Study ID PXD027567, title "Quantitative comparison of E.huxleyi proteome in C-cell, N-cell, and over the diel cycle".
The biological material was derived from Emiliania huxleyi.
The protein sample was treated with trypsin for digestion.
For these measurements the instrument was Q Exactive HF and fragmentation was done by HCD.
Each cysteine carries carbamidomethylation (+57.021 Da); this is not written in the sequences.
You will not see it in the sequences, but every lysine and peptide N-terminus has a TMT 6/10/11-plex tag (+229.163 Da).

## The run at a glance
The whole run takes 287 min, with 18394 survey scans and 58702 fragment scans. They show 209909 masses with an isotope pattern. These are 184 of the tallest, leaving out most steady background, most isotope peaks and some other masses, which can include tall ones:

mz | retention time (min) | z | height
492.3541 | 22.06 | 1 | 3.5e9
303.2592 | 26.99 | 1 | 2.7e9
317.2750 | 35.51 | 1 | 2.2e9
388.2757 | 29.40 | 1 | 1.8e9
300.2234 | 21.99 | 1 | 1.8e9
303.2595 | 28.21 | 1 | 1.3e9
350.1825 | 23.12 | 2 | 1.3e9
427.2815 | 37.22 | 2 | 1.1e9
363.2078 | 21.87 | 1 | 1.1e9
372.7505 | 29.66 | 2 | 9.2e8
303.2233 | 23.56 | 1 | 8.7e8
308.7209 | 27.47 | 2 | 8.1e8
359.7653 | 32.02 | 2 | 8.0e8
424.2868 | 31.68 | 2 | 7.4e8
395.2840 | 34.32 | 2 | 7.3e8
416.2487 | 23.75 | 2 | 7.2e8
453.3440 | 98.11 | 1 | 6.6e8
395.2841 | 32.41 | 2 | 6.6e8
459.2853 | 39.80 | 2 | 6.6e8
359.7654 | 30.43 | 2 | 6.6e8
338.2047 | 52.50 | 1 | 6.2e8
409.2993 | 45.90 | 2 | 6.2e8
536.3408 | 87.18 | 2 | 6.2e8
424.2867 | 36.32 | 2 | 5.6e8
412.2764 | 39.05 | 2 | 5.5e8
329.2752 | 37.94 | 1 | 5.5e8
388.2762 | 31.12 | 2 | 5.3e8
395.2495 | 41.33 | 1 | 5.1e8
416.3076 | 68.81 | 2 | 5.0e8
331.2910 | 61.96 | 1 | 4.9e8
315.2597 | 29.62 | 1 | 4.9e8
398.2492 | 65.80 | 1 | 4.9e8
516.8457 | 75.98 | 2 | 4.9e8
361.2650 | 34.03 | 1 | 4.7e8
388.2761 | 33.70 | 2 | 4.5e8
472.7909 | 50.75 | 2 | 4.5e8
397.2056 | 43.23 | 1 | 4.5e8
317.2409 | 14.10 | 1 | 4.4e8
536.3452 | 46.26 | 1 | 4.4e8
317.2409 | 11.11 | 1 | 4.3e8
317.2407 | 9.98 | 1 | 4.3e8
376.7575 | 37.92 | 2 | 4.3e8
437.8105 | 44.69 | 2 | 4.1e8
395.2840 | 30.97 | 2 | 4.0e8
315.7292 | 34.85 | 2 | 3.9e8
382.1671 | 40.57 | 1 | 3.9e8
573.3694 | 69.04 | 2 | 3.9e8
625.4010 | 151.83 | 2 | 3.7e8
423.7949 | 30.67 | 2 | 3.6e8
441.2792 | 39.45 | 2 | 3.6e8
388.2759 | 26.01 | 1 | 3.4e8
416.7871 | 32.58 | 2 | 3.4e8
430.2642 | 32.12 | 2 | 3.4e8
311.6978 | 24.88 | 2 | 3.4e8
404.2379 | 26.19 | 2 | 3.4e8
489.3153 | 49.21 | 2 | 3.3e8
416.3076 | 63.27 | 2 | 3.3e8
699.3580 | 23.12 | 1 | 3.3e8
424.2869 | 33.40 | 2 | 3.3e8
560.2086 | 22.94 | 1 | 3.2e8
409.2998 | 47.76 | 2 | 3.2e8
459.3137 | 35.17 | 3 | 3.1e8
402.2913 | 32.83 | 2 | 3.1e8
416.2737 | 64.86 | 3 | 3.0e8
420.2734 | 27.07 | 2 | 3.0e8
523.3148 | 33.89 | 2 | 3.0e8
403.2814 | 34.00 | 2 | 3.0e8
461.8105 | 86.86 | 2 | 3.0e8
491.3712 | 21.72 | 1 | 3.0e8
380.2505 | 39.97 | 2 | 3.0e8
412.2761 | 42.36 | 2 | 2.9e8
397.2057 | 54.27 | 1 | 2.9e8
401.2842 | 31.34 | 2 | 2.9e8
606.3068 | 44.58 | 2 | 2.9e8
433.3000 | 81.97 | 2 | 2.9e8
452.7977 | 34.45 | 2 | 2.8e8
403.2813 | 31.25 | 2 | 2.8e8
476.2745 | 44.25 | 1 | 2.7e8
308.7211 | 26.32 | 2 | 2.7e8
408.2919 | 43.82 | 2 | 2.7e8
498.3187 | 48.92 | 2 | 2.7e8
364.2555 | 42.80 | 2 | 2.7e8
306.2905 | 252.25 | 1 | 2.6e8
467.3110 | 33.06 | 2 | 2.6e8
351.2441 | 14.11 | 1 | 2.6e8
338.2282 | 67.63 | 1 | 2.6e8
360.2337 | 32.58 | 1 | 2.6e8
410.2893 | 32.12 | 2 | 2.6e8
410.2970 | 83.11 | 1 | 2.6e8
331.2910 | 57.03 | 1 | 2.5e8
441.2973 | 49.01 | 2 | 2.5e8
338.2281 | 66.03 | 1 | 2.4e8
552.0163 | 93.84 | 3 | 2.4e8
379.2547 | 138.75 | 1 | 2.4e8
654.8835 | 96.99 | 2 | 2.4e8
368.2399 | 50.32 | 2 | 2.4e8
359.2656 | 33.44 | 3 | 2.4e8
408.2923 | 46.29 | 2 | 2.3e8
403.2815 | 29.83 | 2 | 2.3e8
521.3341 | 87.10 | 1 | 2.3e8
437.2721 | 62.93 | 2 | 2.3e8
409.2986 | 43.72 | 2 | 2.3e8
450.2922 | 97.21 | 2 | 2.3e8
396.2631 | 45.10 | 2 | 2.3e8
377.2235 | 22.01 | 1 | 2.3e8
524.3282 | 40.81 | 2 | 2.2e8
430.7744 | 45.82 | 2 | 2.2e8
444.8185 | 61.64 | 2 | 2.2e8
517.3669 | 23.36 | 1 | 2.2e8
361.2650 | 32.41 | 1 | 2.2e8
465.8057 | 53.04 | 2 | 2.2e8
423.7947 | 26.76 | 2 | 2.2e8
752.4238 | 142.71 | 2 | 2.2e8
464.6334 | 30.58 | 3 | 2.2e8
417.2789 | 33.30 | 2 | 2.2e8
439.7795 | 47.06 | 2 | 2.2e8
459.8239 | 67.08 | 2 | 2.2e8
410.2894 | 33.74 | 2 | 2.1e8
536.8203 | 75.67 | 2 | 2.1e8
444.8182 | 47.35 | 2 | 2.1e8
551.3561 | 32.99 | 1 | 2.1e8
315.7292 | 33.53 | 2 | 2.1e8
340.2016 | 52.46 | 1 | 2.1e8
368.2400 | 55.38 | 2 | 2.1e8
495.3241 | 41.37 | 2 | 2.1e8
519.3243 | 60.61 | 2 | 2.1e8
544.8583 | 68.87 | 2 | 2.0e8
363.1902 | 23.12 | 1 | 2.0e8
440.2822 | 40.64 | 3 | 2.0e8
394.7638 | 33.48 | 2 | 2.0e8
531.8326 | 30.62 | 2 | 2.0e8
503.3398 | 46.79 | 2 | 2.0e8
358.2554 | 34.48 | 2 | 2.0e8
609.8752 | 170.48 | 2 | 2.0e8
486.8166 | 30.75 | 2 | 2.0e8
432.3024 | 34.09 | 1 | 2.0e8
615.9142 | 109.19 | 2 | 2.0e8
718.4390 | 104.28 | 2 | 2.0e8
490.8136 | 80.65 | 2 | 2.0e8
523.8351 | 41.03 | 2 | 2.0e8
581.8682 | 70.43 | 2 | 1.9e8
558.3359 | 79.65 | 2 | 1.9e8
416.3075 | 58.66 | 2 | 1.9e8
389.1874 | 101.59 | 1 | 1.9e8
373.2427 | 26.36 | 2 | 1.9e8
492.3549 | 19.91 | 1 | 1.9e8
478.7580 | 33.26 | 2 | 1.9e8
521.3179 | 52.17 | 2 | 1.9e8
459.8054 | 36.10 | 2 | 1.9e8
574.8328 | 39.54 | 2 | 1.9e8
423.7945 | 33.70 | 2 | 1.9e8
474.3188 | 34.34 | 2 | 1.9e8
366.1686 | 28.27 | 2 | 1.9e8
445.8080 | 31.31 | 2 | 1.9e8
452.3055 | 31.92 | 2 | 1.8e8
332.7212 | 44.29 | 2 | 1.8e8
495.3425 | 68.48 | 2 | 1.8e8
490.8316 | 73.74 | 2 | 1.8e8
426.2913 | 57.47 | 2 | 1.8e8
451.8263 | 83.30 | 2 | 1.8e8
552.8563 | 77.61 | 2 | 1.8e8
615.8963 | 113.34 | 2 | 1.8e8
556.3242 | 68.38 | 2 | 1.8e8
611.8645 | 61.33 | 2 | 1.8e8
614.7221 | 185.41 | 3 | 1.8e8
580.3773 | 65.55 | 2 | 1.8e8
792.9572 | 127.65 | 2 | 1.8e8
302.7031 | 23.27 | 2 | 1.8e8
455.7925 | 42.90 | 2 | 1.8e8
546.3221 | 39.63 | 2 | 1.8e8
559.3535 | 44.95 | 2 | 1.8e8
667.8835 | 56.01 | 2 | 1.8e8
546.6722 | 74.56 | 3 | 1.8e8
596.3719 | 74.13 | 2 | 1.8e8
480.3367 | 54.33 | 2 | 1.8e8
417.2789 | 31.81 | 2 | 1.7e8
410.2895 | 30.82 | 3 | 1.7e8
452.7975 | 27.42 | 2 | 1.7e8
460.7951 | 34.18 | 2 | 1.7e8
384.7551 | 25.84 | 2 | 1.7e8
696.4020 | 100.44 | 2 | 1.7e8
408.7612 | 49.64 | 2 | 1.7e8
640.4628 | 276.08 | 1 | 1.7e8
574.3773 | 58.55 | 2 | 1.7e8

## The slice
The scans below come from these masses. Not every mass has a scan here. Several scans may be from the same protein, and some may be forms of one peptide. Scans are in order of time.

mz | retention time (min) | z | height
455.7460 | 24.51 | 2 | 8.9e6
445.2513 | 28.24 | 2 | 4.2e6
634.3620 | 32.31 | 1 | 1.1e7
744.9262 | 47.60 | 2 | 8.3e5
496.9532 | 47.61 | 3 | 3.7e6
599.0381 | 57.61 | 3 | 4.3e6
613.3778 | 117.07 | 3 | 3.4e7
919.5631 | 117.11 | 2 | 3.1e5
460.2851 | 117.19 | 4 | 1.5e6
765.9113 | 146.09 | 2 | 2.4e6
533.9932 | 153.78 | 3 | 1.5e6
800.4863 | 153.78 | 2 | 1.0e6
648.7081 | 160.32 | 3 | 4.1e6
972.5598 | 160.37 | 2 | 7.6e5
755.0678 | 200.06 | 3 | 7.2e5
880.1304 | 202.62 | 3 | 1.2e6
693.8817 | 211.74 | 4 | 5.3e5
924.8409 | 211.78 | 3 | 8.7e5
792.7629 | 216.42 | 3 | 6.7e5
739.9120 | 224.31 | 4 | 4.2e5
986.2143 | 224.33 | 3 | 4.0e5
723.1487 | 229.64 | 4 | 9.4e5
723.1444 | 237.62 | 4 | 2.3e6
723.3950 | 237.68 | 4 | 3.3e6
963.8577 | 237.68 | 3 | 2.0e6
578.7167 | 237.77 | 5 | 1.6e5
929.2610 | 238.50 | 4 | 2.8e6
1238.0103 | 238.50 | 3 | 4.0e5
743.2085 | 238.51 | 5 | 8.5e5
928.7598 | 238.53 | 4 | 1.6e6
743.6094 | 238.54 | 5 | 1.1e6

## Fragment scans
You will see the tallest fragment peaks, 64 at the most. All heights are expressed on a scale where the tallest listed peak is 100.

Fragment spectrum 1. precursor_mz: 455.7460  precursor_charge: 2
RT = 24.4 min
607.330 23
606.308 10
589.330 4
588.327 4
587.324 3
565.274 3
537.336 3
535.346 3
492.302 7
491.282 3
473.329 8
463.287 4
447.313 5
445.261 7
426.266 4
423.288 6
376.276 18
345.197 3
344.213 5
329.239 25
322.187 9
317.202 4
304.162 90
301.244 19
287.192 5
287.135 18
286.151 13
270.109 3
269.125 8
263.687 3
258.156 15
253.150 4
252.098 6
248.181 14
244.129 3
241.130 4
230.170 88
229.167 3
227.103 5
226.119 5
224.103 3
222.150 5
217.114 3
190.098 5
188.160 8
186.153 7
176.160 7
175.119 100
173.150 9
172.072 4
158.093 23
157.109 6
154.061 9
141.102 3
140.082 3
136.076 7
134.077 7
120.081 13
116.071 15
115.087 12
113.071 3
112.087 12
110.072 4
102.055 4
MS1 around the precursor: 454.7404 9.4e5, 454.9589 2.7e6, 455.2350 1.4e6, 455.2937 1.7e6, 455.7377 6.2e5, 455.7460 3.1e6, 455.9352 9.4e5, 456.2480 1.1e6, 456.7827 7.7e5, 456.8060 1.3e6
Candidate: not identified

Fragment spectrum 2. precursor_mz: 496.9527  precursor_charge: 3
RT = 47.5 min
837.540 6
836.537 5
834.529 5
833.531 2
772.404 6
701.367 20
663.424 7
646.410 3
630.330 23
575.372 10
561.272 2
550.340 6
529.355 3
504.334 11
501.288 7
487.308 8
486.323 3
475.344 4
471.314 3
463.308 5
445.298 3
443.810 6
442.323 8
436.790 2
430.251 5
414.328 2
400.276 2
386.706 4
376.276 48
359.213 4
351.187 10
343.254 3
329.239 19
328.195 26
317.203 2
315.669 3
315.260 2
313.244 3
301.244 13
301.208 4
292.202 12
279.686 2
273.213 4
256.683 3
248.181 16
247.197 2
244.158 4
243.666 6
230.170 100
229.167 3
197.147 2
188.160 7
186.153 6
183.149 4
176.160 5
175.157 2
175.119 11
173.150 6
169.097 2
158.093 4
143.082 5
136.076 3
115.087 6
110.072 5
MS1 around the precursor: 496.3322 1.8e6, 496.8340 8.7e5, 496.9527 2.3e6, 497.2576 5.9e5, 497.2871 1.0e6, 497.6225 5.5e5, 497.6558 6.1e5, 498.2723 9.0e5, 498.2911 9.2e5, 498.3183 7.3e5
Candidate: EAAEAAAAAQK, high
Explained peaks: whole tag (230.170) | y2-17^2 (244.158) | b1 (359.213) | y1 (376.276) | b2 (430.251) | y2-18 (486.323) | y2-17 (487.308) | b3 (501.288) | y2 (504.334) | y3 (575.372) | b4 (630.330) | y4 (646.410) | b5 (701.367) | b6 (772.404)

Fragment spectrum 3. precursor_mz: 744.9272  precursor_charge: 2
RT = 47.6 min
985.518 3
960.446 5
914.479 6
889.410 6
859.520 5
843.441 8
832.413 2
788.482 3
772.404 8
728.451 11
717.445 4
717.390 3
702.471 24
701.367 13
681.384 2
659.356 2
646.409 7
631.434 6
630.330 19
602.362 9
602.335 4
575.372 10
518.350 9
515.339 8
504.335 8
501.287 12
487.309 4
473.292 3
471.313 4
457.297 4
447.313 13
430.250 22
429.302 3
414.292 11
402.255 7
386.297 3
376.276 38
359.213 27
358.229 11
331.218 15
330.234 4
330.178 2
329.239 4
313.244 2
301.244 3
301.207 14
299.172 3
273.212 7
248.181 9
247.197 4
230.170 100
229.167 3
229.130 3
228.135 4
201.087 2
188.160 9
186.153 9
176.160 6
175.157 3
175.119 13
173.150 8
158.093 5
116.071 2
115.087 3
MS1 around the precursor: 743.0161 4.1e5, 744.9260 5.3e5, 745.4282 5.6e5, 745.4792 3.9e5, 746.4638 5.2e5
The same neutral mass as scan 2, at another charge and at about the same time. Recurring here: scan 2's b3, b4, b5, b6, y1, y2, y3 and y4.
Candidate: EAAEAAAAAQK, high
Explained peaks: whole tag (230.170) | a1 (331.218) | b1 (359.213) | y1 (376.276) | a2 (402.255) | b2 (430.250) | a3 (473.292) | y2-17 (487.309) | b3 (501.287) | y2 (504.335) | y3 (575.372) | a4 (602.335) | b4 (630.330) | y4 (646.409) | b5 (701.367) | y5 (717.445) | b6 (772.404) | y6 (788.482) | b7 (843.441) | y7 (859.520) | b8 (914.479) | b9 (985.518)

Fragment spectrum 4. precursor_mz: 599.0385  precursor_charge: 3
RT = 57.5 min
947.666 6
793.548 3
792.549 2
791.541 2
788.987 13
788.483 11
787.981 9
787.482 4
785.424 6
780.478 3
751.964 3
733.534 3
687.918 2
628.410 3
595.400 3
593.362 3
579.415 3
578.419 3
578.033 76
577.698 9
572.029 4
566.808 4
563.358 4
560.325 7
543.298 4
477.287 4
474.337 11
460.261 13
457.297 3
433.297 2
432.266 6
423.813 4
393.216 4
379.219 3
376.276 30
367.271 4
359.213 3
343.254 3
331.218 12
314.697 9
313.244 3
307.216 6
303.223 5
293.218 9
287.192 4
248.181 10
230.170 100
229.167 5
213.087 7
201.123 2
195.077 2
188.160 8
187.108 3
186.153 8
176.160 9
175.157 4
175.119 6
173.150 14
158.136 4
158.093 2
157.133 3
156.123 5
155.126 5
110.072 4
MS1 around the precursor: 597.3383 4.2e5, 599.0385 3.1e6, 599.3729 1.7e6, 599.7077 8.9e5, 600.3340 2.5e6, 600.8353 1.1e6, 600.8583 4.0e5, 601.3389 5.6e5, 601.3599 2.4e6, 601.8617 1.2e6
Candidate: VGDAFETIKK, low
Explained peaks: whole tag (230.170) | y2^2 (367.271) | y1 (376.276) | y3^2 (423.813) | y4^2 (474.337) | precursor-17^3 (593.362) | y2 (733.534) | y4 (947.666)

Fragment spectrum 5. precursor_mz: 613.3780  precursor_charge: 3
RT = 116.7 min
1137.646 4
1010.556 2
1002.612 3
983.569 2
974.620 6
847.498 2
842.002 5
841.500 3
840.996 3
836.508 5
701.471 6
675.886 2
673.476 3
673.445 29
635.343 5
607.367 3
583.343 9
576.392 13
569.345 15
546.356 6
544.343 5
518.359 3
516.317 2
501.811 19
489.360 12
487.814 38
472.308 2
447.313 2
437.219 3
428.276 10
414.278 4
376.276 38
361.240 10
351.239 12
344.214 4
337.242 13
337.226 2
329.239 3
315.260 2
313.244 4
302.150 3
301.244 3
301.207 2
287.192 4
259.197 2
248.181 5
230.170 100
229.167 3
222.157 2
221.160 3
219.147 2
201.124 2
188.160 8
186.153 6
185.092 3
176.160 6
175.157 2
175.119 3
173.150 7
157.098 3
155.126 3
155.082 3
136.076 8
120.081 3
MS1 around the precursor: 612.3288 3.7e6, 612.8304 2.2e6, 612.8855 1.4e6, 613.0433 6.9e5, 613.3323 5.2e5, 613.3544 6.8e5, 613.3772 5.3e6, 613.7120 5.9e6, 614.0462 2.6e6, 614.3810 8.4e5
Candidate: GGKPGFYPSLK, high
Explained peaks: immonium F (120.081) | immonium Y (136.076) | whole tag (230.170) | a1 (259.197) | b1 (287.192) | internal PGF (302.150) | y4^2 (337.226) | b2 (344.214) | b3^2 (351.239) | y1 (376.276) | b5^2 (428.276) | y2 (489.360) | b6^2 (501.811) | y3 (576.392) | b7^2 (583.343) | precursor-18^3 (607.367) | y4 (673.445) | a3 (673.476) | b3 (701.471) | y5 (836.508) | a6 (974.620) | y6 (983.569) | b6 (1002.612) | y8 (1137.646)

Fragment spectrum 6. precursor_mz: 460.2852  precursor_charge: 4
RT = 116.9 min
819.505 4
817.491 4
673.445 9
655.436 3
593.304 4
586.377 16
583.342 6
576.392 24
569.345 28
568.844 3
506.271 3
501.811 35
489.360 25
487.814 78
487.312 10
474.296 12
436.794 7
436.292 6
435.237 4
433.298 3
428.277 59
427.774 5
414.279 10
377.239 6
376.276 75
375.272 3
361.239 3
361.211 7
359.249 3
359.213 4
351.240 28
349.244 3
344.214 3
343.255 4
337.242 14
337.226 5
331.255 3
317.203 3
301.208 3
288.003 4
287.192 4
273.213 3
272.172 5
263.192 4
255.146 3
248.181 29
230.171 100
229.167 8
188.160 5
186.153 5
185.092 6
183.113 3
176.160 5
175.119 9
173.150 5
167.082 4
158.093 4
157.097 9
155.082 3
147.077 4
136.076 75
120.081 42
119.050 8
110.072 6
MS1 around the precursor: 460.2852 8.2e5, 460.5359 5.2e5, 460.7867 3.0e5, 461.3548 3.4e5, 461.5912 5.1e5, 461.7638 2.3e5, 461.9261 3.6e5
Same neutral mass as scan 5, in a different charge state and at about the same time. The peaks in common include scan 5's b5^2, b6^2, b7^2, y1, y2, y3, y4 and y4^2.
Candidate: GGKPGFYPSLK, high
Explained peaks: immonium F (120.081) | immonium Y (136.076) | internal PG (155.082) | internal PS-28 (157.097) | internal PS-18 (167.082) | internal PS (185.092) | whole tag (230.171) | b1 (287.192) | y4^2 (337.226) | b2 (344.214) | b3^2 (351.240) | y1-17 (359.249) | y1 (376.276) | b5^2 (428.277) | y2 (489.360) | b6^2 (501.811) | y3 (576.392) | b7^2 (583.342) | y4-18 (655.436) | y4 (673.445)

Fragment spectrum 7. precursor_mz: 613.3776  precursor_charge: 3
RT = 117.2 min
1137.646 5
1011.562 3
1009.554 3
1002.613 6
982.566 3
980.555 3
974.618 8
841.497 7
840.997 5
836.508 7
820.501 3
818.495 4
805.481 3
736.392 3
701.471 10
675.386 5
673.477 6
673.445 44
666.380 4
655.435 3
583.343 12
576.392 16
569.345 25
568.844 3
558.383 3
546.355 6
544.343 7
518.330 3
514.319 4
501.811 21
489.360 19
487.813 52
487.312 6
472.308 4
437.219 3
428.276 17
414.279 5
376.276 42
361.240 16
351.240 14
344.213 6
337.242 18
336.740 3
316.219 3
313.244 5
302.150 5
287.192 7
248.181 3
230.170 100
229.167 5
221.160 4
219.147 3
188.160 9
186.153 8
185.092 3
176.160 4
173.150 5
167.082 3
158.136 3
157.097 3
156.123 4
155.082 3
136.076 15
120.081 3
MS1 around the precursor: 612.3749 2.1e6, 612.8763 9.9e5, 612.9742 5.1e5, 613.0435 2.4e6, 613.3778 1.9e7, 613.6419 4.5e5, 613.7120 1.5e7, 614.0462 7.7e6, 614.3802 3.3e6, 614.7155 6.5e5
Same neutral mass as scan 6, in a different charge state and at about the same time. The peaks in common include scan 6's b3^2, b5^2, b6^2, b7^2, y1, y2, y3 and y4.
Candidate: GGKPGFYPSLK, high
Explained peaks: immonium F (120.081) | immonium Y (136.076) | internal PG (155.082) | internal PS-28 (157.097) | internal PS-18 (167.082) | internal PS (185.092) | whole tag (230.170) | b1 (287.192) | internal PGF (302.150) | a2 (316.219) | b2 (344.213) | b3^2 (351.240) | y1 (376.276) | b5^2 (428.276) | y2 (489.360) | b6^2 (501.811) | y3-18 (558.383) | y3 (576.392) | b7^2 (583.343) | y4-18 (655.435) | b9-18^2 (666.380) | y4 (673.445) | a3 (673.477) | b9^2 (675.386) | b3 (701.471) | y5-18 (818.495) | y5 (836.508) | a6 (974.618) | b6 (1002.613) | y8 (1137.646)

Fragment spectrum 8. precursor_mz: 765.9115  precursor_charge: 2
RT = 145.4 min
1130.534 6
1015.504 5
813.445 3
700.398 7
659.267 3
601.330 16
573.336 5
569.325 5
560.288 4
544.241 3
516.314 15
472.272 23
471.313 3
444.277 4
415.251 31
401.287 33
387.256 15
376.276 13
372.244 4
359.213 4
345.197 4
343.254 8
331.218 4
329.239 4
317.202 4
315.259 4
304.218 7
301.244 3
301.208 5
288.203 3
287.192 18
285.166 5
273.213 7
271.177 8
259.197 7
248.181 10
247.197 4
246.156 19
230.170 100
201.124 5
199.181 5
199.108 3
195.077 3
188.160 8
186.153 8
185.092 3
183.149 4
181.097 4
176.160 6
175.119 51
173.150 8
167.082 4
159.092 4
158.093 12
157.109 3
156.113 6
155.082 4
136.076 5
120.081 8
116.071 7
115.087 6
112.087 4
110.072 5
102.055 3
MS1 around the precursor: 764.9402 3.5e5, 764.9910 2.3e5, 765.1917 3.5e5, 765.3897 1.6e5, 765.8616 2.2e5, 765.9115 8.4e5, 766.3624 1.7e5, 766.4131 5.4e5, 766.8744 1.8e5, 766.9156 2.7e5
Candidate: GQGPPFSDDLLR, high
Explained peaks: immonium R-17 (112.087) | immonium F (120.081) | internal GP (155.082) | y1-18 (157.109) | y1-17 (158.093) | y1 (175.119) | whole tag (230.170) | a1 (259.197) | y2-17 (271.177) | b1 (287.192) | y2 (288.203) | a2 (387.256) | y3 (401.287) | b2 (415.251) | a3 (444.277) | b3 (472.272) | y4 (516.314) | internal PPFSD (544.241) | b4 (569.325) | internal PPFSDD (659.267) | b6 (813.445) | b8 (1015.504) | b9 (1130.534)

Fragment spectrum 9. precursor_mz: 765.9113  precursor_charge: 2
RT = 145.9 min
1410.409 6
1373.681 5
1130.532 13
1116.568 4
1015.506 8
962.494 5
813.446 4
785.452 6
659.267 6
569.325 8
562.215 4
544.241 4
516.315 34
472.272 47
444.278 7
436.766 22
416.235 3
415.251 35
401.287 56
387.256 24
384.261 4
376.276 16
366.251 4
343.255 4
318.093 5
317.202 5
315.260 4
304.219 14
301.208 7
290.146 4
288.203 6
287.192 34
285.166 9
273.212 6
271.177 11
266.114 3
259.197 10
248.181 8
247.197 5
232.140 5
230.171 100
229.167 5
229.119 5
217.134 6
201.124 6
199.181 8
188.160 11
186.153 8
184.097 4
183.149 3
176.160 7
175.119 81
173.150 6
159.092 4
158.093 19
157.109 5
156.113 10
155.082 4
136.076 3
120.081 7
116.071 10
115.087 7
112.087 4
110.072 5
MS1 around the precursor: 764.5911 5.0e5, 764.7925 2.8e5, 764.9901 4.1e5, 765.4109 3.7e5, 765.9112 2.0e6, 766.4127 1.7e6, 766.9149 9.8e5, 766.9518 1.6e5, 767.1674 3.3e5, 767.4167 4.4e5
The same precursor as scan 8. The peaks in common include scan 8's b4, b6, b8, b9, y1, y2, y3 and y4.
Candidate: GQGPPFSDDLLR, high
Explained peaks: immonium R-17 (112.087) | immonium F (120.081) | internal GP (155.082) | y1-18 (157.109) | y1-17 (158.093) | y1 (175.119) | internal DL-28 (201.124) | internal DL (229.119) | whole tag (230.171) | a1 (259.197) | y2-17 (271.177) | b1 (287.192) | y2 (288.203) | internal SDD (318.093) | y3-17 (384.261) | a2 (387.256) | y3 (401.287) | b2 (415.251) | a3 (444.278) | b3 (472.272) | y4 (516.315) | internal PPFSD (544.241) | internal PFSDD (562.215) | b4 (569.325) | internal PPFSDD (659.267) | a6 (785.452) | b6 (813.446) | y8 (962.494) | b8 (1015.506) | y10 (1116.568) | b9 (1130.532)

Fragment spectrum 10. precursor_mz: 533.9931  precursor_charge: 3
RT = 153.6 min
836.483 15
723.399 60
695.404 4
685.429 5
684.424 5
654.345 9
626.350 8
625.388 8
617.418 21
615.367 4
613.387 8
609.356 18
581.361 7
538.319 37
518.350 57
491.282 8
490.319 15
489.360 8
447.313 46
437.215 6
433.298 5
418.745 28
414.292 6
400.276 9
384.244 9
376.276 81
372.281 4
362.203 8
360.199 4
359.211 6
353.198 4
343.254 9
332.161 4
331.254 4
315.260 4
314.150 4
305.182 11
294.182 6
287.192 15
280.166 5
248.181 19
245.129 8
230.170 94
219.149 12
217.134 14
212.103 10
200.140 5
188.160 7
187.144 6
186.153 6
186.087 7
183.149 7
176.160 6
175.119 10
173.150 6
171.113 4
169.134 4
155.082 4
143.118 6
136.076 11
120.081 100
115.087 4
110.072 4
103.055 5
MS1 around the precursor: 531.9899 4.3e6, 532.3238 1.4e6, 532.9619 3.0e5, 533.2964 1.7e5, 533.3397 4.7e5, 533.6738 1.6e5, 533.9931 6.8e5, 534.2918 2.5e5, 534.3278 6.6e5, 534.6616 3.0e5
Candidate: GPPGANLFVAAK, high
Explained peaks: immonium F (120.081) | internal VA-28 (143.118) | internal PG (155.082) | internal VA (171.113) | internal AN (186.087) | whole tag (230.170) | b1 (287.192) | y1 (376.276) | b2 (384.244) | internal PPGAN (437.215) | y2 (447.313) | y3 (518.350) | b4 (538.319) | a5 (581.361) | b5 (609.356) | y4 (617.418) | a6 (695.404) | b6 (723.399) | b7 (836.483)

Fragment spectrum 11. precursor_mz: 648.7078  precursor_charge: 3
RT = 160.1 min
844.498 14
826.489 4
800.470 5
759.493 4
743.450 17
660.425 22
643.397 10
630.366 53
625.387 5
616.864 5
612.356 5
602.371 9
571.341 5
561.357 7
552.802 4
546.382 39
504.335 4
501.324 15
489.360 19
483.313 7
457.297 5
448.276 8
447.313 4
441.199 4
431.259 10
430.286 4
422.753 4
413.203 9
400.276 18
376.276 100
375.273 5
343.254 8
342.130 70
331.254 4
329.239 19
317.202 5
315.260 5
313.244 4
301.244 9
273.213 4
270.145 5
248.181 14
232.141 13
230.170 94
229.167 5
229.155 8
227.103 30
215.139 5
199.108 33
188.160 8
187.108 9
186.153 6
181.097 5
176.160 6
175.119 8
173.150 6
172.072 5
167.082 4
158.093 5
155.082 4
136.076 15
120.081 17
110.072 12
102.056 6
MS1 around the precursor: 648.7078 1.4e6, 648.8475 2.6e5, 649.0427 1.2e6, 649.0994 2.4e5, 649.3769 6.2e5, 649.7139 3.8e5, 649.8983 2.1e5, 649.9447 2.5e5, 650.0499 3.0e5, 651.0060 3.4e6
Candidate: VATELTPEDVNGLK, high
Explained peaks: immonium E (102.056) | internal NG (172.072) | internal TP-18 (181.097) | internal TP (199.108) | internal LT (215.139) | internal PE (227.103) | whole tag (230.170) | a1 (301.244) | b1 (329.239) | internal PED (342.130) | y1 (376.276) | b2 (400.276) | internal PEDV (441.199) | b3-18 (483.313) | y2 (489.360) | b3 (501.324) | y3 (546.382) | a4 (602.371) | b4-18 (612.356) | b4 (630.366) | y4-17 (643.397) | y4 (660.425) | b5 (743.450) | y5 (759.493) | b6-18 (826.489) | b6 (844.498)

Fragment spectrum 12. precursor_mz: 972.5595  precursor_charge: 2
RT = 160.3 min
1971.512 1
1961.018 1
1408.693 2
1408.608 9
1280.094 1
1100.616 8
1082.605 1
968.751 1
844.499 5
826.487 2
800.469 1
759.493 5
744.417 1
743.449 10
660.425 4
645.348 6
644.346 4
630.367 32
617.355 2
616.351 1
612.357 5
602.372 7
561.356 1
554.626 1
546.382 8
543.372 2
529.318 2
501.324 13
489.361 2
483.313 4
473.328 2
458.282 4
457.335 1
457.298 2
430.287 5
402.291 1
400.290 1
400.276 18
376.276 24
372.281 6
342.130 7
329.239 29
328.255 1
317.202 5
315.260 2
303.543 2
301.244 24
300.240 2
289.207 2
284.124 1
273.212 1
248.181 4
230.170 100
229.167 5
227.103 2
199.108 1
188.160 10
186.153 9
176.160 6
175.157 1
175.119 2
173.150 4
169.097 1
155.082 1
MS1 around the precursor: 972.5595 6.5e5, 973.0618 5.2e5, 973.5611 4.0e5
Same neutral mass as scan 11, at another charge and at about the same time. Shared peaks include that scan's b4, b5, b6, y1, y2, y3, y4 and y5.
Candidate: VATELTPEDVNGLK, high
Explained peaks: internal TP (199.108) | internal PE (227.103) | whole tag (230.170) | a1 (301.244) | b1 (329.239) | internal PED (342.130) | a2 (372.281) | y1 (376.276) | b2 (400.276) | a3 (473.328) | b3-18 (483.313) | y2 (489.361) | b3 (501.324) | y3 (546.382) | a4 (602.372) | b4-18 (612.357) | b4 (630.367) | y4 (660.425) | b5 (743.449) | y5 (759.493) | b6-18 (826.487) | b6 (844.499) | y8-18 (1082.605) | y8 (1100.616)

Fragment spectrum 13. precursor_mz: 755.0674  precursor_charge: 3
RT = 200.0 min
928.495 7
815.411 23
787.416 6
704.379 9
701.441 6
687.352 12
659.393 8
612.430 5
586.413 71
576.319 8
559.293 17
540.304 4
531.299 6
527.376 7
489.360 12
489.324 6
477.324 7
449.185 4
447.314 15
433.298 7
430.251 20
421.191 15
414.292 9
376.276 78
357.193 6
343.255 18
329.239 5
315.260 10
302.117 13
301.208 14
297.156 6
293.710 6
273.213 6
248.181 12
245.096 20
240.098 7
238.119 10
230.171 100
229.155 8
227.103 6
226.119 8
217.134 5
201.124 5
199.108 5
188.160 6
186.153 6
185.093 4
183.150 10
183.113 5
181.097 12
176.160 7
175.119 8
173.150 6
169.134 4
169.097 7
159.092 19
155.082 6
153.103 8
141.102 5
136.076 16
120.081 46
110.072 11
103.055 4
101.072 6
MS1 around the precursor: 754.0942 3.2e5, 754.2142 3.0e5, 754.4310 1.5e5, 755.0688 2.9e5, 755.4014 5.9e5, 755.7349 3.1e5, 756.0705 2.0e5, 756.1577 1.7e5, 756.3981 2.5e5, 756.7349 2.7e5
Candidate: AEEQQIPM(+15.99)GFWDPLK, fairly high; AEEQQIPMGFW(+15.99)DPLK, very low
Explained peaks, taking the likeliest candidate: immonium Q (101.072) | immonium F (120.081) | immonium W (159.092) | whole tag (230.171) | internal PM(+15.99) (245.096) | a1 (273.213) | y3^2 (293.710) | b1 (301.208) | internal PM(+15.99)G (302.117) | y1 (376.276) | b2 (430.251) | internal FWD (449.185) | y2 (489.360) | a3 (531.299) | b3 (559.293) | y3 (586.413) | b4 (687.352) | y4 (701.441) | a5 (787.416) | b5 (815.411) | b6 (928.495)

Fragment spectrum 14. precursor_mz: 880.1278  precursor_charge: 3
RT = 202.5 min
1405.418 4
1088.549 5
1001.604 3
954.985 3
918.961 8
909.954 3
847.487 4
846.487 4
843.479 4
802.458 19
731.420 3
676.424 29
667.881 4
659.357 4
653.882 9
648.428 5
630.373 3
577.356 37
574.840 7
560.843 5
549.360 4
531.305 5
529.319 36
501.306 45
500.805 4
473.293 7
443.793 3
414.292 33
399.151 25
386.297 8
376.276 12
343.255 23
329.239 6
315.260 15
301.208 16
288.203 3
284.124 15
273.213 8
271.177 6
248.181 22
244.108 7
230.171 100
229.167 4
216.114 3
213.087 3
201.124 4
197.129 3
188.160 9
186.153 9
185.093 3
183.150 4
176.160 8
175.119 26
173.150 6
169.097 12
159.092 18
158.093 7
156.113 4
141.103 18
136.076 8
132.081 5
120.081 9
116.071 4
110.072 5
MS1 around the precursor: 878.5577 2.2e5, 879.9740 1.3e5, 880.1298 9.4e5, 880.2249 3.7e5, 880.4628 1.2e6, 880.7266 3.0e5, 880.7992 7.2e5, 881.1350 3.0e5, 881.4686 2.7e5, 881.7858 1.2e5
Candidate: LADKDFWSEGNDATVGWLR, high
Explained peaks: immonium F (120.081) | y1-17 (158.093) | immonium W (159.092) | y1 (175.119) | internal TV (201.124) | internal GW-28 (216.114) | whole tag (230.171) | internal GW (244.108) | y2-17 (271.177) | y2 (288.203) | a1 (315.260) | b1 (343.255) | a2 (386.297) | b2 (414.292) | b4^2 (443.793) | internal DK (473.293) | b5^2 (501.306) | b3 (529.319) | y4 (531.305) | b6^2 (574.840) | y5 (630.373) | internal ADKD (659.357) | b7^2 (667.881) | y6 (731.420) | y7 (802.458) | b12-18^2 (909.954) | b12^2 (918.961) | b5 (1001.604) | y10 (1088.549)

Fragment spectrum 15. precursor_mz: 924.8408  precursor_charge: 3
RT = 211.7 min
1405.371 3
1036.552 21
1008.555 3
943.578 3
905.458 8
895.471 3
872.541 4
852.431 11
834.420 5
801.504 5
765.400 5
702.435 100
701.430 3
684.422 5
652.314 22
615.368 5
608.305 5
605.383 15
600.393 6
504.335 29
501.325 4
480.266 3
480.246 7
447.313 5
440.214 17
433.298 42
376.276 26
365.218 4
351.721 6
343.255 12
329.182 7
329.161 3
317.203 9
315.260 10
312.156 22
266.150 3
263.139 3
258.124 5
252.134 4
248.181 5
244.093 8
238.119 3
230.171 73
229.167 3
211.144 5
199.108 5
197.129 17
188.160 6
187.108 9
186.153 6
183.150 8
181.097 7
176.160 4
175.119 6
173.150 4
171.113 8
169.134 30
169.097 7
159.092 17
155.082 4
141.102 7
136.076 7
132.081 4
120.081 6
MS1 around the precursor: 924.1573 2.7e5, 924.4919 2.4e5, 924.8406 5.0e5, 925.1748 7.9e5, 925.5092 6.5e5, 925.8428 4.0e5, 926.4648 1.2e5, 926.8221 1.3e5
Candidate: SYGDLSAIPAPVDQWAAVPTAGK, high
Explained peaks: immonium Y (136.076) | internal PA-28 (141.102) | immonium W (159.092) | internal PA (169.097) | internal PV-28 (169.134) | internal AV (171.113) | internal PT-18 (181.097) | internal IP-28 (183.150) | internal PV (197.129) | internal PT (199.108) | internal IP (211.144) | whole tag (230.171) | internal DQ (244.093) | internal WA (258.124) | internal PAP (266.150) | internal PVD (312.156) | b1 (317.203) | internal WAA (329.161) | y5^2 (351.721) | internal PAPV (365.218) | y1 (376.276) | y2 (433.298) | internal PVDQ (440.214) | internal PAPVD (480.246) | b2 (480.266) | y3 (504.335) | y4 (605.383) | internal PAPVDQ (608.305) | b4 (652.314) | y5-18 (684.422) | y5 (702.435) | b5 (765.400) | y6 (801.504) | b6-18 (834.420) | b6 (852.431) | y7 (872.541) | b7-18 (905.458) | y8 (943.578) | a8 (1008.555) | b8 (1036.552)

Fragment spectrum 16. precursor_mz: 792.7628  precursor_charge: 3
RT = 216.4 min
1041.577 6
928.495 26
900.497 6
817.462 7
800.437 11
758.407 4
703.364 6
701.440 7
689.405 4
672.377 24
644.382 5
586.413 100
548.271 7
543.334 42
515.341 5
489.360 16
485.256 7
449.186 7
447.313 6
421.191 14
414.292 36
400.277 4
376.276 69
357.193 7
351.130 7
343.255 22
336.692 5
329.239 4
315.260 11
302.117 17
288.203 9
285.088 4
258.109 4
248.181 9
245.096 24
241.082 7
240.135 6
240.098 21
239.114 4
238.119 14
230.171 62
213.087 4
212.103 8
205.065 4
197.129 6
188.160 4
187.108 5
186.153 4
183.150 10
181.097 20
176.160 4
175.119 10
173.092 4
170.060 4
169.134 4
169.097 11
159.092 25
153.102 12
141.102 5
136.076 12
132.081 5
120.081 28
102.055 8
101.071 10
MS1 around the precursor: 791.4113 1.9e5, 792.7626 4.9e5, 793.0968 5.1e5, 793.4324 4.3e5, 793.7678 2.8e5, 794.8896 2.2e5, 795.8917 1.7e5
Relative to scan 13, the neutral mass is about 113.09 Da heavier. Shared peaks include scan 13's y1, y2, y3 and y4. Moved by the same mass: scan 13's b1 to 414.292 (b2 here), b2 to 543.334 (b3 here), b3 to 672.377 (b4 here), b4 to 800.437 (b5 here), b5 to 928.495 (b6 here).
Candidate: LAEEQQIPM(+15.99)GFWDPLK, fairly high; LAEEQQIPMGFW(+15.99)DPLK, very low
Explained peaks, taking the likeliest candidate: immonium Q (101.071) | immonium E (102.055) | immonium F (120.081) | immonium W (159.092) | internal M(+15.99)G (205.065) | internal DP (213.087) | whole tag (230.171) | internal EQ-18 (240.098) | internal PM(+15.99) (245.096) | internal EQ (258.109) | internal PM(+15.99)G (302.117) | a1 (315.260) | b1 (343.255) | y1 (376.276) | b2 (414.292) | internal FWD (449.186) | y2 (489.360) | a3 (515.341) | b3 (543.334) | y3 (586.413) | a4 (644.382) | b4 (672.377) | y4 (701.440) | b5 (800.437) | a6 (900.497) | b6 (928.495) | b7 (1041.577)

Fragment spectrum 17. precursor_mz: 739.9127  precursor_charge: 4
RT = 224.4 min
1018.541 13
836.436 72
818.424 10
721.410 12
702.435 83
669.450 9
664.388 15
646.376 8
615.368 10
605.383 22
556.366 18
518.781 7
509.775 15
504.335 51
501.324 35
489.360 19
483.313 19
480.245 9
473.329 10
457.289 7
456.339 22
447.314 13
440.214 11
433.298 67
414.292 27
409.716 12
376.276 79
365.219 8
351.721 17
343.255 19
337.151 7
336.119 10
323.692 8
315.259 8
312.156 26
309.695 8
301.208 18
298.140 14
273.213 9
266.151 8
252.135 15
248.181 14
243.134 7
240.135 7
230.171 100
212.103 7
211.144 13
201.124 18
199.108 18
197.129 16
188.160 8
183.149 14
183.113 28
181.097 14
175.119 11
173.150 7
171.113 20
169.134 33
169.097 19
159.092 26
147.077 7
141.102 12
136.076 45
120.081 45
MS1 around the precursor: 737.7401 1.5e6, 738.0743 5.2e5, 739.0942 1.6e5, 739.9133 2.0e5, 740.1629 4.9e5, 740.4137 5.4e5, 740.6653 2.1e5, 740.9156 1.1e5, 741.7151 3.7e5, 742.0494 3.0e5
Relative to scan 15, this peptide measures about 184.12 Da heavier. Recurring here: that scan's y1, y2, y3, y4, y5 and y5^2. Moved by the same mass: that scan's b1 to 501.324 (b3 here), b2 to 664.388 (b4 here), b4 to 836.436 (b6 here).
Candidate: ALSYGDLSAIPAPVDQWAAVPTAGK, fairly high
Explained peaks: immonium Y (136.076) | internal PA-28 (141.102) | immonium W (159.092) | internal PA (169.097) | internal PV-28 (169.134) | internal AV (171.113) | internal PT-18 (181.097) | internal LS-18 (183.113) | internal IP-28 (183.149) | internal PV (197.129) | internal PT (199.108) | internal LS (201.124) | internal IP (211.144) | whole tag (230.171) | internal PAP (266.151) | a1 (273.213) | b1 (301.208) | internal PVD (312.156) | internal YGD (336.119) | y5^2 (351.721) | internal PAPV (365.219) | y1 (376.276) | b2 (414.292) | y2 (433.298) | internal PVDQ (440.214) | a3 (473.329) | internal PAPVD (480.245) | b3-18 (483.313) | b3 (501.324) | y3 (504.335) | y4 (605.383) | b4-18 (646.376) | b4 (664.388) | y5 (702.435) | b5 (721.410) | b6-18 (818.424) | b6 (836.436) | b8-18 (1018.541)

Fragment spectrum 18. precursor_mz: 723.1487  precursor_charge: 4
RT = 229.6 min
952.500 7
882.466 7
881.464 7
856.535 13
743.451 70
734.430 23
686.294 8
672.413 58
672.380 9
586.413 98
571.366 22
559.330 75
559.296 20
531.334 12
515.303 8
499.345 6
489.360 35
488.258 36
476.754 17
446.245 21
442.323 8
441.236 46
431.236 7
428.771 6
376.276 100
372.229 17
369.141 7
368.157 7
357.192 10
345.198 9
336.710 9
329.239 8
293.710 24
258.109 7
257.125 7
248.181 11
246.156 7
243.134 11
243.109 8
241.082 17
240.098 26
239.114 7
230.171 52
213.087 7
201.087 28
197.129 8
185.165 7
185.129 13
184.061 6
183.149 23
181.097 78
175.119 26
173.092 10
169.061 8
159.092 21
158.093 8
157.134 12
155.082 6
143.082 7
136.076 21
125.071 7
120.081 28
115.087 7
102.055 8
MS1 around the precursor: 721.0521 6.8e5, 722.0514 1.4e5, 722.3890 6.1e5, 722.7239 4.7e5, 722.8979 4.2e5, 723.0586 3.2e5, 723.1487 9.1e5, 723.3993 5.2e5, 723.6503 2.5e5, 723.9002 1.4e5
Compared with scan 16, this peptide measures about 513.30 Da heavier. Recurring here: scan 16's y1, y2 and y3. Shifted by that mass: scan 16's b1 to 856.535 (b6 here).
Candidate: DTLIALAEEQQIPM(+15.99)GFWDPLK, fairly high
Explained peaks: immonium E (102.055) | immonium F (120.081) | internal IA-28 (157.134) | immonium W (159.092) | internal AE-28 (173.092) | internal IA (185.129) | internal AE (201.087) | internal DP (213.087) | whole tag (230.171) | internal EQ-18 (240.098) | internal QQ (257.125) | internal EQ (258.109) | y3^2 (293.710) | b1 (345.198) | y1 (376.276) | b2 (446.245) | y2 (489.360) | a3 (531.334) | b3 (559.330) | y3 (586.413) | b4 (672.413) | b5 (743.451) | b6 (856.535)

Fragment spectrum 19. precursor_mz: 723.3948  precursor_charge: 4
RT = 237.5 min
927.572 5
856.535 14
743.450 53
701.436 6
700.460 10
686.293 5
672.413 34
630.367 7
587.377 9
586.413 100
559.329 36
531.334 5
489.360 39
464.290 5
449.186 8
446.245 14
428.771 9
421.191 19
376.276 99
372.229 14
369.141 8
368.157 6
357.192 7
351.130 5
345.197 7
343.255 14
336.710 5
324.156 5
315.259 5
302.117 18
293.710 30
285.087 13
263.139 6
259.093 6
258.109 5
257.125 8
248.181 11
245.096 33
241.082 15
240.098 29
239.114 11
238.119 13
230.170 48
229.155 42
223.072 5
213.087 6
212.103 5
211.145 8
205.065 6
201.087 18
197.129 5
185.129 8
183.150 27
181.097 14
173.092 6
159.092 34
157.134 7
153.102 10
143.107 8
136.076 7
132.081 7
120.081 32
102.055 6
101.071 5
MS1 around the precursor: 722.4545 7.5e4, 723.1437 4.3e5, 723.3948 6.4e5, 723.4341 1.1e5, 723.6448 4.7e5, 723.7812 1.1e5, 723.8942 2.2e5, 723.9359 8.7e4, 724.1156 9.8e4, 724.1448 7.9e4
Candidate: DTLIALAEEQQIPM(+15.99)GFWDPLK isolated at M+1, fairly high; DTLIALAEEQQIPMGFW(+15.99)DPLK isolated at M+1, very low
Explained peaks, taking the likeliest candidate: immonium Q (101.071) | immonium E (102.055) | immonium F (120.081) | internal IA-28 (157.134) | immonium W (159.092) | internal AE-28 (173.092) | internal IP-28 (183.150) | internal IA (185.129) | internal AE (201.087) | internal M(+15.99)G (205.065) | internal IP (211.145) | internal DP (213.087) | whole tag (230.170) | internal EQ-18 (240.098) | internal EE-18 (241.082) | internal PM(+15.99) (245.096) | internal QQ (257.125) | internal EQ (258.109) | internal EE (259.093) | y3^2 (293.710) | internal PM(+15.99)G (302.117) | b1 (345.197) | y1 (376.276) | b2 (446.245) | internal FWD (449.186) | y2 (489.360) | a3 (531.334) | b3 (559.329) | y3 (586.413) | b4 (672.413) | y4 (701.436) | b5 (743.450) | b6 (856.535) | b7 (927.572)

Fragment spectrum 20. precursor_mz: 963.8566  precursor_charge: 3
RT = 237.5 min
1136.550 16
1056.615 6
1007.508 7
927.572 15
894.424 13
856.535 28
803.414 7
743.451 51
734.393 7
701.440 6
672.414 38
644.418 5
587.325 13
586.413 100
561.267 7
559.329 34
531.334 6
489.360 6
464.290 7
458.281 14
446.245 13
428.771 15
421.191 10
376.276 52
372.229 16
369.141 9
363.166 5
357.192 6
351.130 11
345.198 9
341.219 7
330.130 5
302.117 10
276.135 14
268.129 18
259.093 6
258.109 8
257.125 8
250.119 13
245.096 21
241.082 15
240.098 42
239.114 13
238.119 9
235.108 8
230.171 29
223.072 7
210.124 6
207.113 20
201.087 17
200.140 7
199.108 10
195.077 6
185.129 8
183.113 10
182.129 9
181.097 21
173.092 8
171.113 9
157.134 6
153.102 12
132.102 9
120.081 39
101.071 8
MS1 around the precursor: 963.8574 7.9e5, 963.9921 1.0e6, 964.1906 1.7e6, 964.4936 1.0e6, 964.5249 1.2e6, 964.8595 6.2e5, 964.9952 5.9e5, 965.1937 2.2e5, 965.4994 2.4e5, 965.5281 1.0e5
Same neutral mass as scan 18, at another charge, but 8 min later. Shared peaks include scan 18's b2, b3, b4, b5, b6, y1, y2 and y3.
Candidate: DTLIALAEEQQIPM(+15.99)GFWDPLK, high
Explained peaks: immonium Q (101.071) | immonium F (120.081) | internal IA-28 (157.134) | internal AE-28 (173.092) | internal IA (185.129) | internal AE (201.087) | whole tag (230.171) | internal EQ-18 (240.098) | internal EE-18 (241.082) | internal PM(+15.99) (245.096) | internal QQ (257.125) | internal EQ (258.109) | internal EE (259.093) | internal PM(+15.99)G (302.117) | internal AEE (330.130) | b1 (345.198) | y1 (376.276) | b2 (446.245) | y2 (489.360) | a3 (531.334) | b3 (559.329) | y3 (586.413) | a4 (644.418) | b4 (672.414) | y4 (701.440) | b5 (743.451) | b6 (856.535) | b7 (927.572) | b8 (1056.615)

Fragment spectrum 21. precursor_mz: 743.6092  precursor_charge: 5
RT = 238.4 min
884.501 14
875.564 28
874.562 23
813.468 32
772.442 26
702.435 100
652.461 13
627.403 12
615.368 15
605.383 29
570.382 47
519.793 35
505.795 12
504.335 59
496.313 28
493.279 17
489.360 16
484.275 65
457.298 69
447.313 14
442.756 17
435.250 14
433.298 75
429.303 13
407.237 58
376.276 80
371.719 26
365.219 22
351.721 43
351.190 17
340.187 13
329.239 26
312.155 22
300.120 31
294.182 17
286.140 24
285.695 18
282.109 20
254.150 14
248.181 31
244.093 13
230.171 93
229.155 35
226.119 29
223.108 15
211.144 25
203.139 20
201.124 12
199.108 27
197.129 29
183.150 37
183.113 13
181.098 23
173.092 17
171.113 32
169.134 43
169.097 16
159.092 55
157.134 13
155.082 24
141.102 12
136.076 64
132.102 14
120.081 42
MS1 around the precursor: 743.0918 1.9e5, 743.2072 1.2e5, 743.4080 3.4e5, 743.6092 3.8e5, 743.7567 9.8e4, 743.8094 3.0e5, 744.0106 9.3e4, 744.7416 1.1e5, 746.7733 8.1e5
Candidate: GGILGDAATALSYGDLSAIPAPVDQWAAVPTAGK isolated at M+2, fairly high
Explained peaks: immonium Y (136.076) | immonium W (159.092) | whole tag (230.171) | internal GDA (244.093) | internal LGD (286.140) | internal PVD (312.155) | y5^2 (351.721) | internal PAPV (365.219) | y1 (376.276) | a3 (429.303) | y2 (433.298) | b3 (457.298) | y3 (504.335) | b4 (570.382) | y4 (605.383) | b5 (627.403) | y5 (702.435) | b7 (813.468) | b8 (884.501)

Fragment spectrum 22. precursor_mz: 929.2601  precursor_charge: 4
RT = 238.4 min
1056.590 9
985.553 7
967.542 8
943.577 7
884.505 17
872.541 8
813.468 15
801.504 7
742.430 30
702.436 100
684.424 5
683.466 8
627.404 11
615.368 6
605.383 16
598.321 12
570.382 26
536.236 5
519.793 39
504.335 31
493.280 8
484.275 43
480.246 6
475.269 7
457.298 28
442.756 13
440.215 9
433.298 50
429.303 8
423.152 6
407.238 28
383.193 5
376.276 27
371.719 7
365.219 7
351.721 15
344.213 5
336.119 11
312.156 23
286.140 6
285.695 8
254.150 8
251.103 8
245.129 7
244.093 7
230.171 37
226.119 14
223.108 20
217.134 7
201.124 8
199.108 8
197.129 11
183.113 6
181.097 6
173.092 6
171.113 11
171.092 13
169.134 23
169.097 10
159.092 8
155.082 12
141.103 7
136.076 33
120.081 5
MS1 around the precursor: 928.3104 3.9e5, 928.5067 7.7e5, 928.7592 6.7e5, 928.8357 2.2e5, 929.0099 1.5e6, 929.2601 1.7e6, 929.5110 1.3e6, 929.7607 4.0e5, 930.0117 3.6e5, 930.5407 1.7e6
Candidate: GGILGDAATALSYGDLSAIPAPVDQWAAVPTAGK isolated at M+2, high
Explained peaks: immonium Y (136.076) | internal PA-28 (141.103) | internal AT-18 (155.082) | immonium W (159.092) | internal PA (169.097) | internal PV-28 (169.134) | internal GI (171.113) | internal AT (173.092) | internal PT-18 (181.097) | internal LS-18 (183.113) | internal PV (197.129) | internal PT (199.108) | internal LS (201.124) | internal SY-28 (223.108) | whole tag (230.171) | internal DQ (244.093) | internal SY (251.103) | internal LGD (286.140) | internal PVD (312.156) | internal YGD (336.119) | b2 (344.213) | y5^2 (351.721) | internal PAPV (365.219) | y1 (376.276) | internal APVD (383.193) | internal SYGD (423.152) | a3 (429.303) | y2 (433.298) | internal PVDQ (440.215) | b3 (457.298) | internal PAPVD (480.246) | y3 (504.335) | b4 (570.382) | y4 (605.383) | b5 (627.404) | y5-18 (684.424) | y5 (702.436) | b6 (742.430) | y6 (801.504) | b7 (813.468) | y7 (872.541) | b8 (884.505) | y8 (943.577) | b9-18 (967.542) | b9 (985.553) | b10 (1056.590)

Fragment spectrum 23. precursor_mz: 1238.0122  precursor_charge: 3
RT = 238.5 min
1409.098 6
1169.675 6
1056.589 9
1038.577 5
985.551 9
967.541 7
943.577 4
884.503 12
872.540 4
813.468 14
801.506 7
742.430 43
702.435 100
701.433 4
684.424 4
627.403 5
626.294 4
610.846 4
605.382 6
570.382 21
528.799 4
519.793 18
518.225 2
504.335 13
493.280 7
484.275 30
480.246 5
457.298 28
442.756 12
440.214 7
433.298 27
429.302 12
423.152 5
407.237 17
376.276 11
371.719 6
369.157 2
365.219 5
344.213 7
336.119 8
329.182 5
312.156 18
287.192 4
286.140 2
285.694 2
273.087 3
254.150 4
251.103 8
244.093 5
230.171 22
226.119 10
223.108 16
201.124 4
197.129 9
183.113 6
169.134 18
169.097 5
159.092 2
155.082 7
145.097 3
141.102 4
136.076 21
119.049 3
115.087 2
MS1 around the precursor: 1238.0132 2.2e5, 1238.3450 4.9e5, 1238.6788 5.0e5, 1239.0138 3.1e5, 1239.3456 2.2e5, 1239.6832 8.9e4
Relative to scan 17, the neutral mass is about 755.39 Da heavier. Recurring here: that scan's y1, y2, y3, y4 and y5. Moved by the same mass: that scan's b1 to 1056.589 (b10 here), b2 to 1169.675 (b11 here).
Candidate: GGILGDAATALSYGDLSAIPAPVDQWAAVPTAGK, high
Explained peaks: immonium Y (136.076) | internal PA-28 (141.102) | immonium W (159.092) | internal PA (169.097) | internal PV-28 (169.134) | internal LS-18 (183.113) | internal PV (197.129) | internal LS (201.124) | internal SY-28 (223.108) | whole tag (230.171) | internal DQ (244.093) | internal SY (251.103) | internal LGD (286.140) | b1 (287.192) | internal PVD (312.156) | internal YGD (336.119) | b2 (344.213) | internal PAPV (365.219) | y1 (376.276) | internal SYGD (423.152) | a3 (429.302) | y2 (433.298) | internal PVDQ (440.214) | b3 (457.298) | internal PAPVD (480.246) | y3 (504.335) | b4 (570.382) | y4 (605.382) | internal PVDQW (626.294) | b5 (627.403) | y5-18 (684.424) | y5 (702.435) | b6 (742.430) | y6 (801.506) | b7 (813.468) | y7 (872.540) | b8 (884.503) | y8 (943.577) | b9-18 (967.541) | b9 (985.551) | b10-18 (1038.577) | b10 (1056.589) | b11 (1169.675)

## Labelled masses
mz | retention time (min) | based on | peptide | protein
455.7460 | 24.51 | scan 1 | unknown | -
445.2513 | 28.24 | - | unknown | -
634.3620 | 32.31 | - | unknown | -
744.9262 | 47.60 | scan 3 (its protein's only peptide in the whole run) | EAAEAAAAAQK | Uncharacterized protein (A0A7S3RT99) (rests on one peptide)
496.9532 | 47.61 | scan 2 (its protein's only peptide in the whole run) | EAAEAAAAAQK | Uncharacterized protein (A0A7S3RT99) (rests on one peptide)
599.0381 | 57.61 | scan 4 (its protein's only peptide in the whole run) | VGDAFETIKK (only a guess) | Protein kinase domain-containing protein (A0A7S3WFG8), if the peptide is right (rests on one peptide)
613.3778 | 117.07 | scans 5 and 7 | GGKPGFYPSLK | Light harvesting protein (R1DKB4)
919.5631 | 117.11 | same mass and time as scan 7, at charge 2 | GGKPGFYPSLK | Light harvesting protein (R1DKB4)
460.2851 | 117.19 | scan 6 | GGKPGFYPSLK | Light harvesting protein (R1DKB4)
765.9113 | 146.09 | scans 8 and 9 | GQGPPFSDDLLR | RRM domain-containing protein (R1FSH2)
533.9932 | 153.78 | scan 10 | GPPGANLFVAAK | RRM domain-containing protein (R1FSH2)
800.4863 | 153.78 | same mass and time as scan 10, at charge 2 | GPPGANLFVAAK | RRM domain-containing protein (R1FSH2)
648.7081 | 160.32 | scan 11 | VATELTPEDVNGLK | RRM domain-containing protein (R1FSH2)
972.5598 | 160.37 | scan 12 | VATELTPEDVNGLK | RRM domain-containing protein (R1FSH2)
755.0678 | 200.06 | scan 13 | AEEQQIPM(+15.99)GFWDPLK (site uncertain) | Light harvesting protein (R1DKB4)
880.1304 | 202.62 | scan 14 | LADKDFWSEGNDATVGWLR | Light harvesting protein (R1DKB4)
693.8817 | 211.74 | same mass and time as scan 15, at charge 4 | SYGDLSAIPAPVDQWAAVPTAGK | Light harvesting protein (R1DKB4)
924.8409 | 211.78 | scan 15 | SYGDLSAIPAPVDQWAAVPTAGK | Light harvesting protein (R1DKB4)
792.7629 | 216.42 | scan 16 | LAEEQQIPM(+15.99)GFWDPLK (site uncertain) | Light harvesting protein (R1DKB4)
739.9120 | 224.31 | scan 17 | ALSYGDLSAIPAPVDQWAAVPTAGK | Light harvesting protein (R1DKB4)
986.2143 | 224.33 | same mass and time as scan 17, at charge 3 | ALSYGDLSAIPAPVDQWAAVPTAGK | Light harvesting protein (R1DKB4)
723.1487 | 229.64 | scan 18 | DTLIALAEEQQIPM(+15.99)GFWDPLK | Light harvesting protein (R1DKB4)
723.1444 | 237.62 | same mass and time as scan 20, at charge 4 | DTLIALAEEQQIPM(+15.99)GFWDPLK | Light harvesting protein (R1DKB4)
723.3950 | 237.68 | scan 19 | DTLIALAEEQQIPM(+15.99)GFWDPLK isolated at M+1 (site uncertain) | Light harvesting protein (R1DKB4)
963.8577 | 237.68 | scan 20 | DTLIALAEEQQIPM(+15.99)GFWDPLK | Light harvesting protein (R1DKB4)
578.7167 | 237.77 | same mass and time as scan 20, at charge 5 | DTLIALAEEQQIPM(+15.99)GFWDPLK | Light harvesting protein (R1DKB4)
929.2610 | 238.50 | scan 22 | GGILGDAATALSYGDLSAIPAPVDQWAAVPTAGK isolated at M+2 | Light harvesting protein (R1DKB4)
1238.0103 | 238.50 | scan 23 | GGILGDAATALSYGDLSAIPAPVDQWAAVPTAGK | Light harvesting protein (R1DKB4)
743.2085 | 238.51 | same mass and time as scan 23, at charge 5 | GGILGDAATALSYGDLSAIPAPVDQWAAVPTAGK | Light harvesting protein (R1DKB4)
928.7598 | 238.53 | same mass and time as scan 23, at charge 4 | GGILGDAATALSYGDLSAIPAPVDQWAAVPTAGK | Light harvesting protein (R1DKB4)
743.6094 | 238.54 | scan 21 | GGILGDAATALSYGDLSAIPAPVDQWAAVPTAGK isolated at M+2 | Light harvesting protein (R1DKB4)

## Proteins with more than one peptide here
- Scans 5, 6, 7, 13, 14, 15, 16, 17, 18, 19, 20, 21, 22 and 23: 8 peptides of Light harvesting protein (Lhcf20_2, R1DKB4). These scans cover residues 36-75, 107-140 and 164-174 of its 281 residues.
- Scans 8, 9, 10, 11 and 12: 3 peptides of RRM domain-containing protein (EMIHUDRAFT_194718, R1FSH2). These scans cover residues 2-15 and 102-125 of its 186 residues.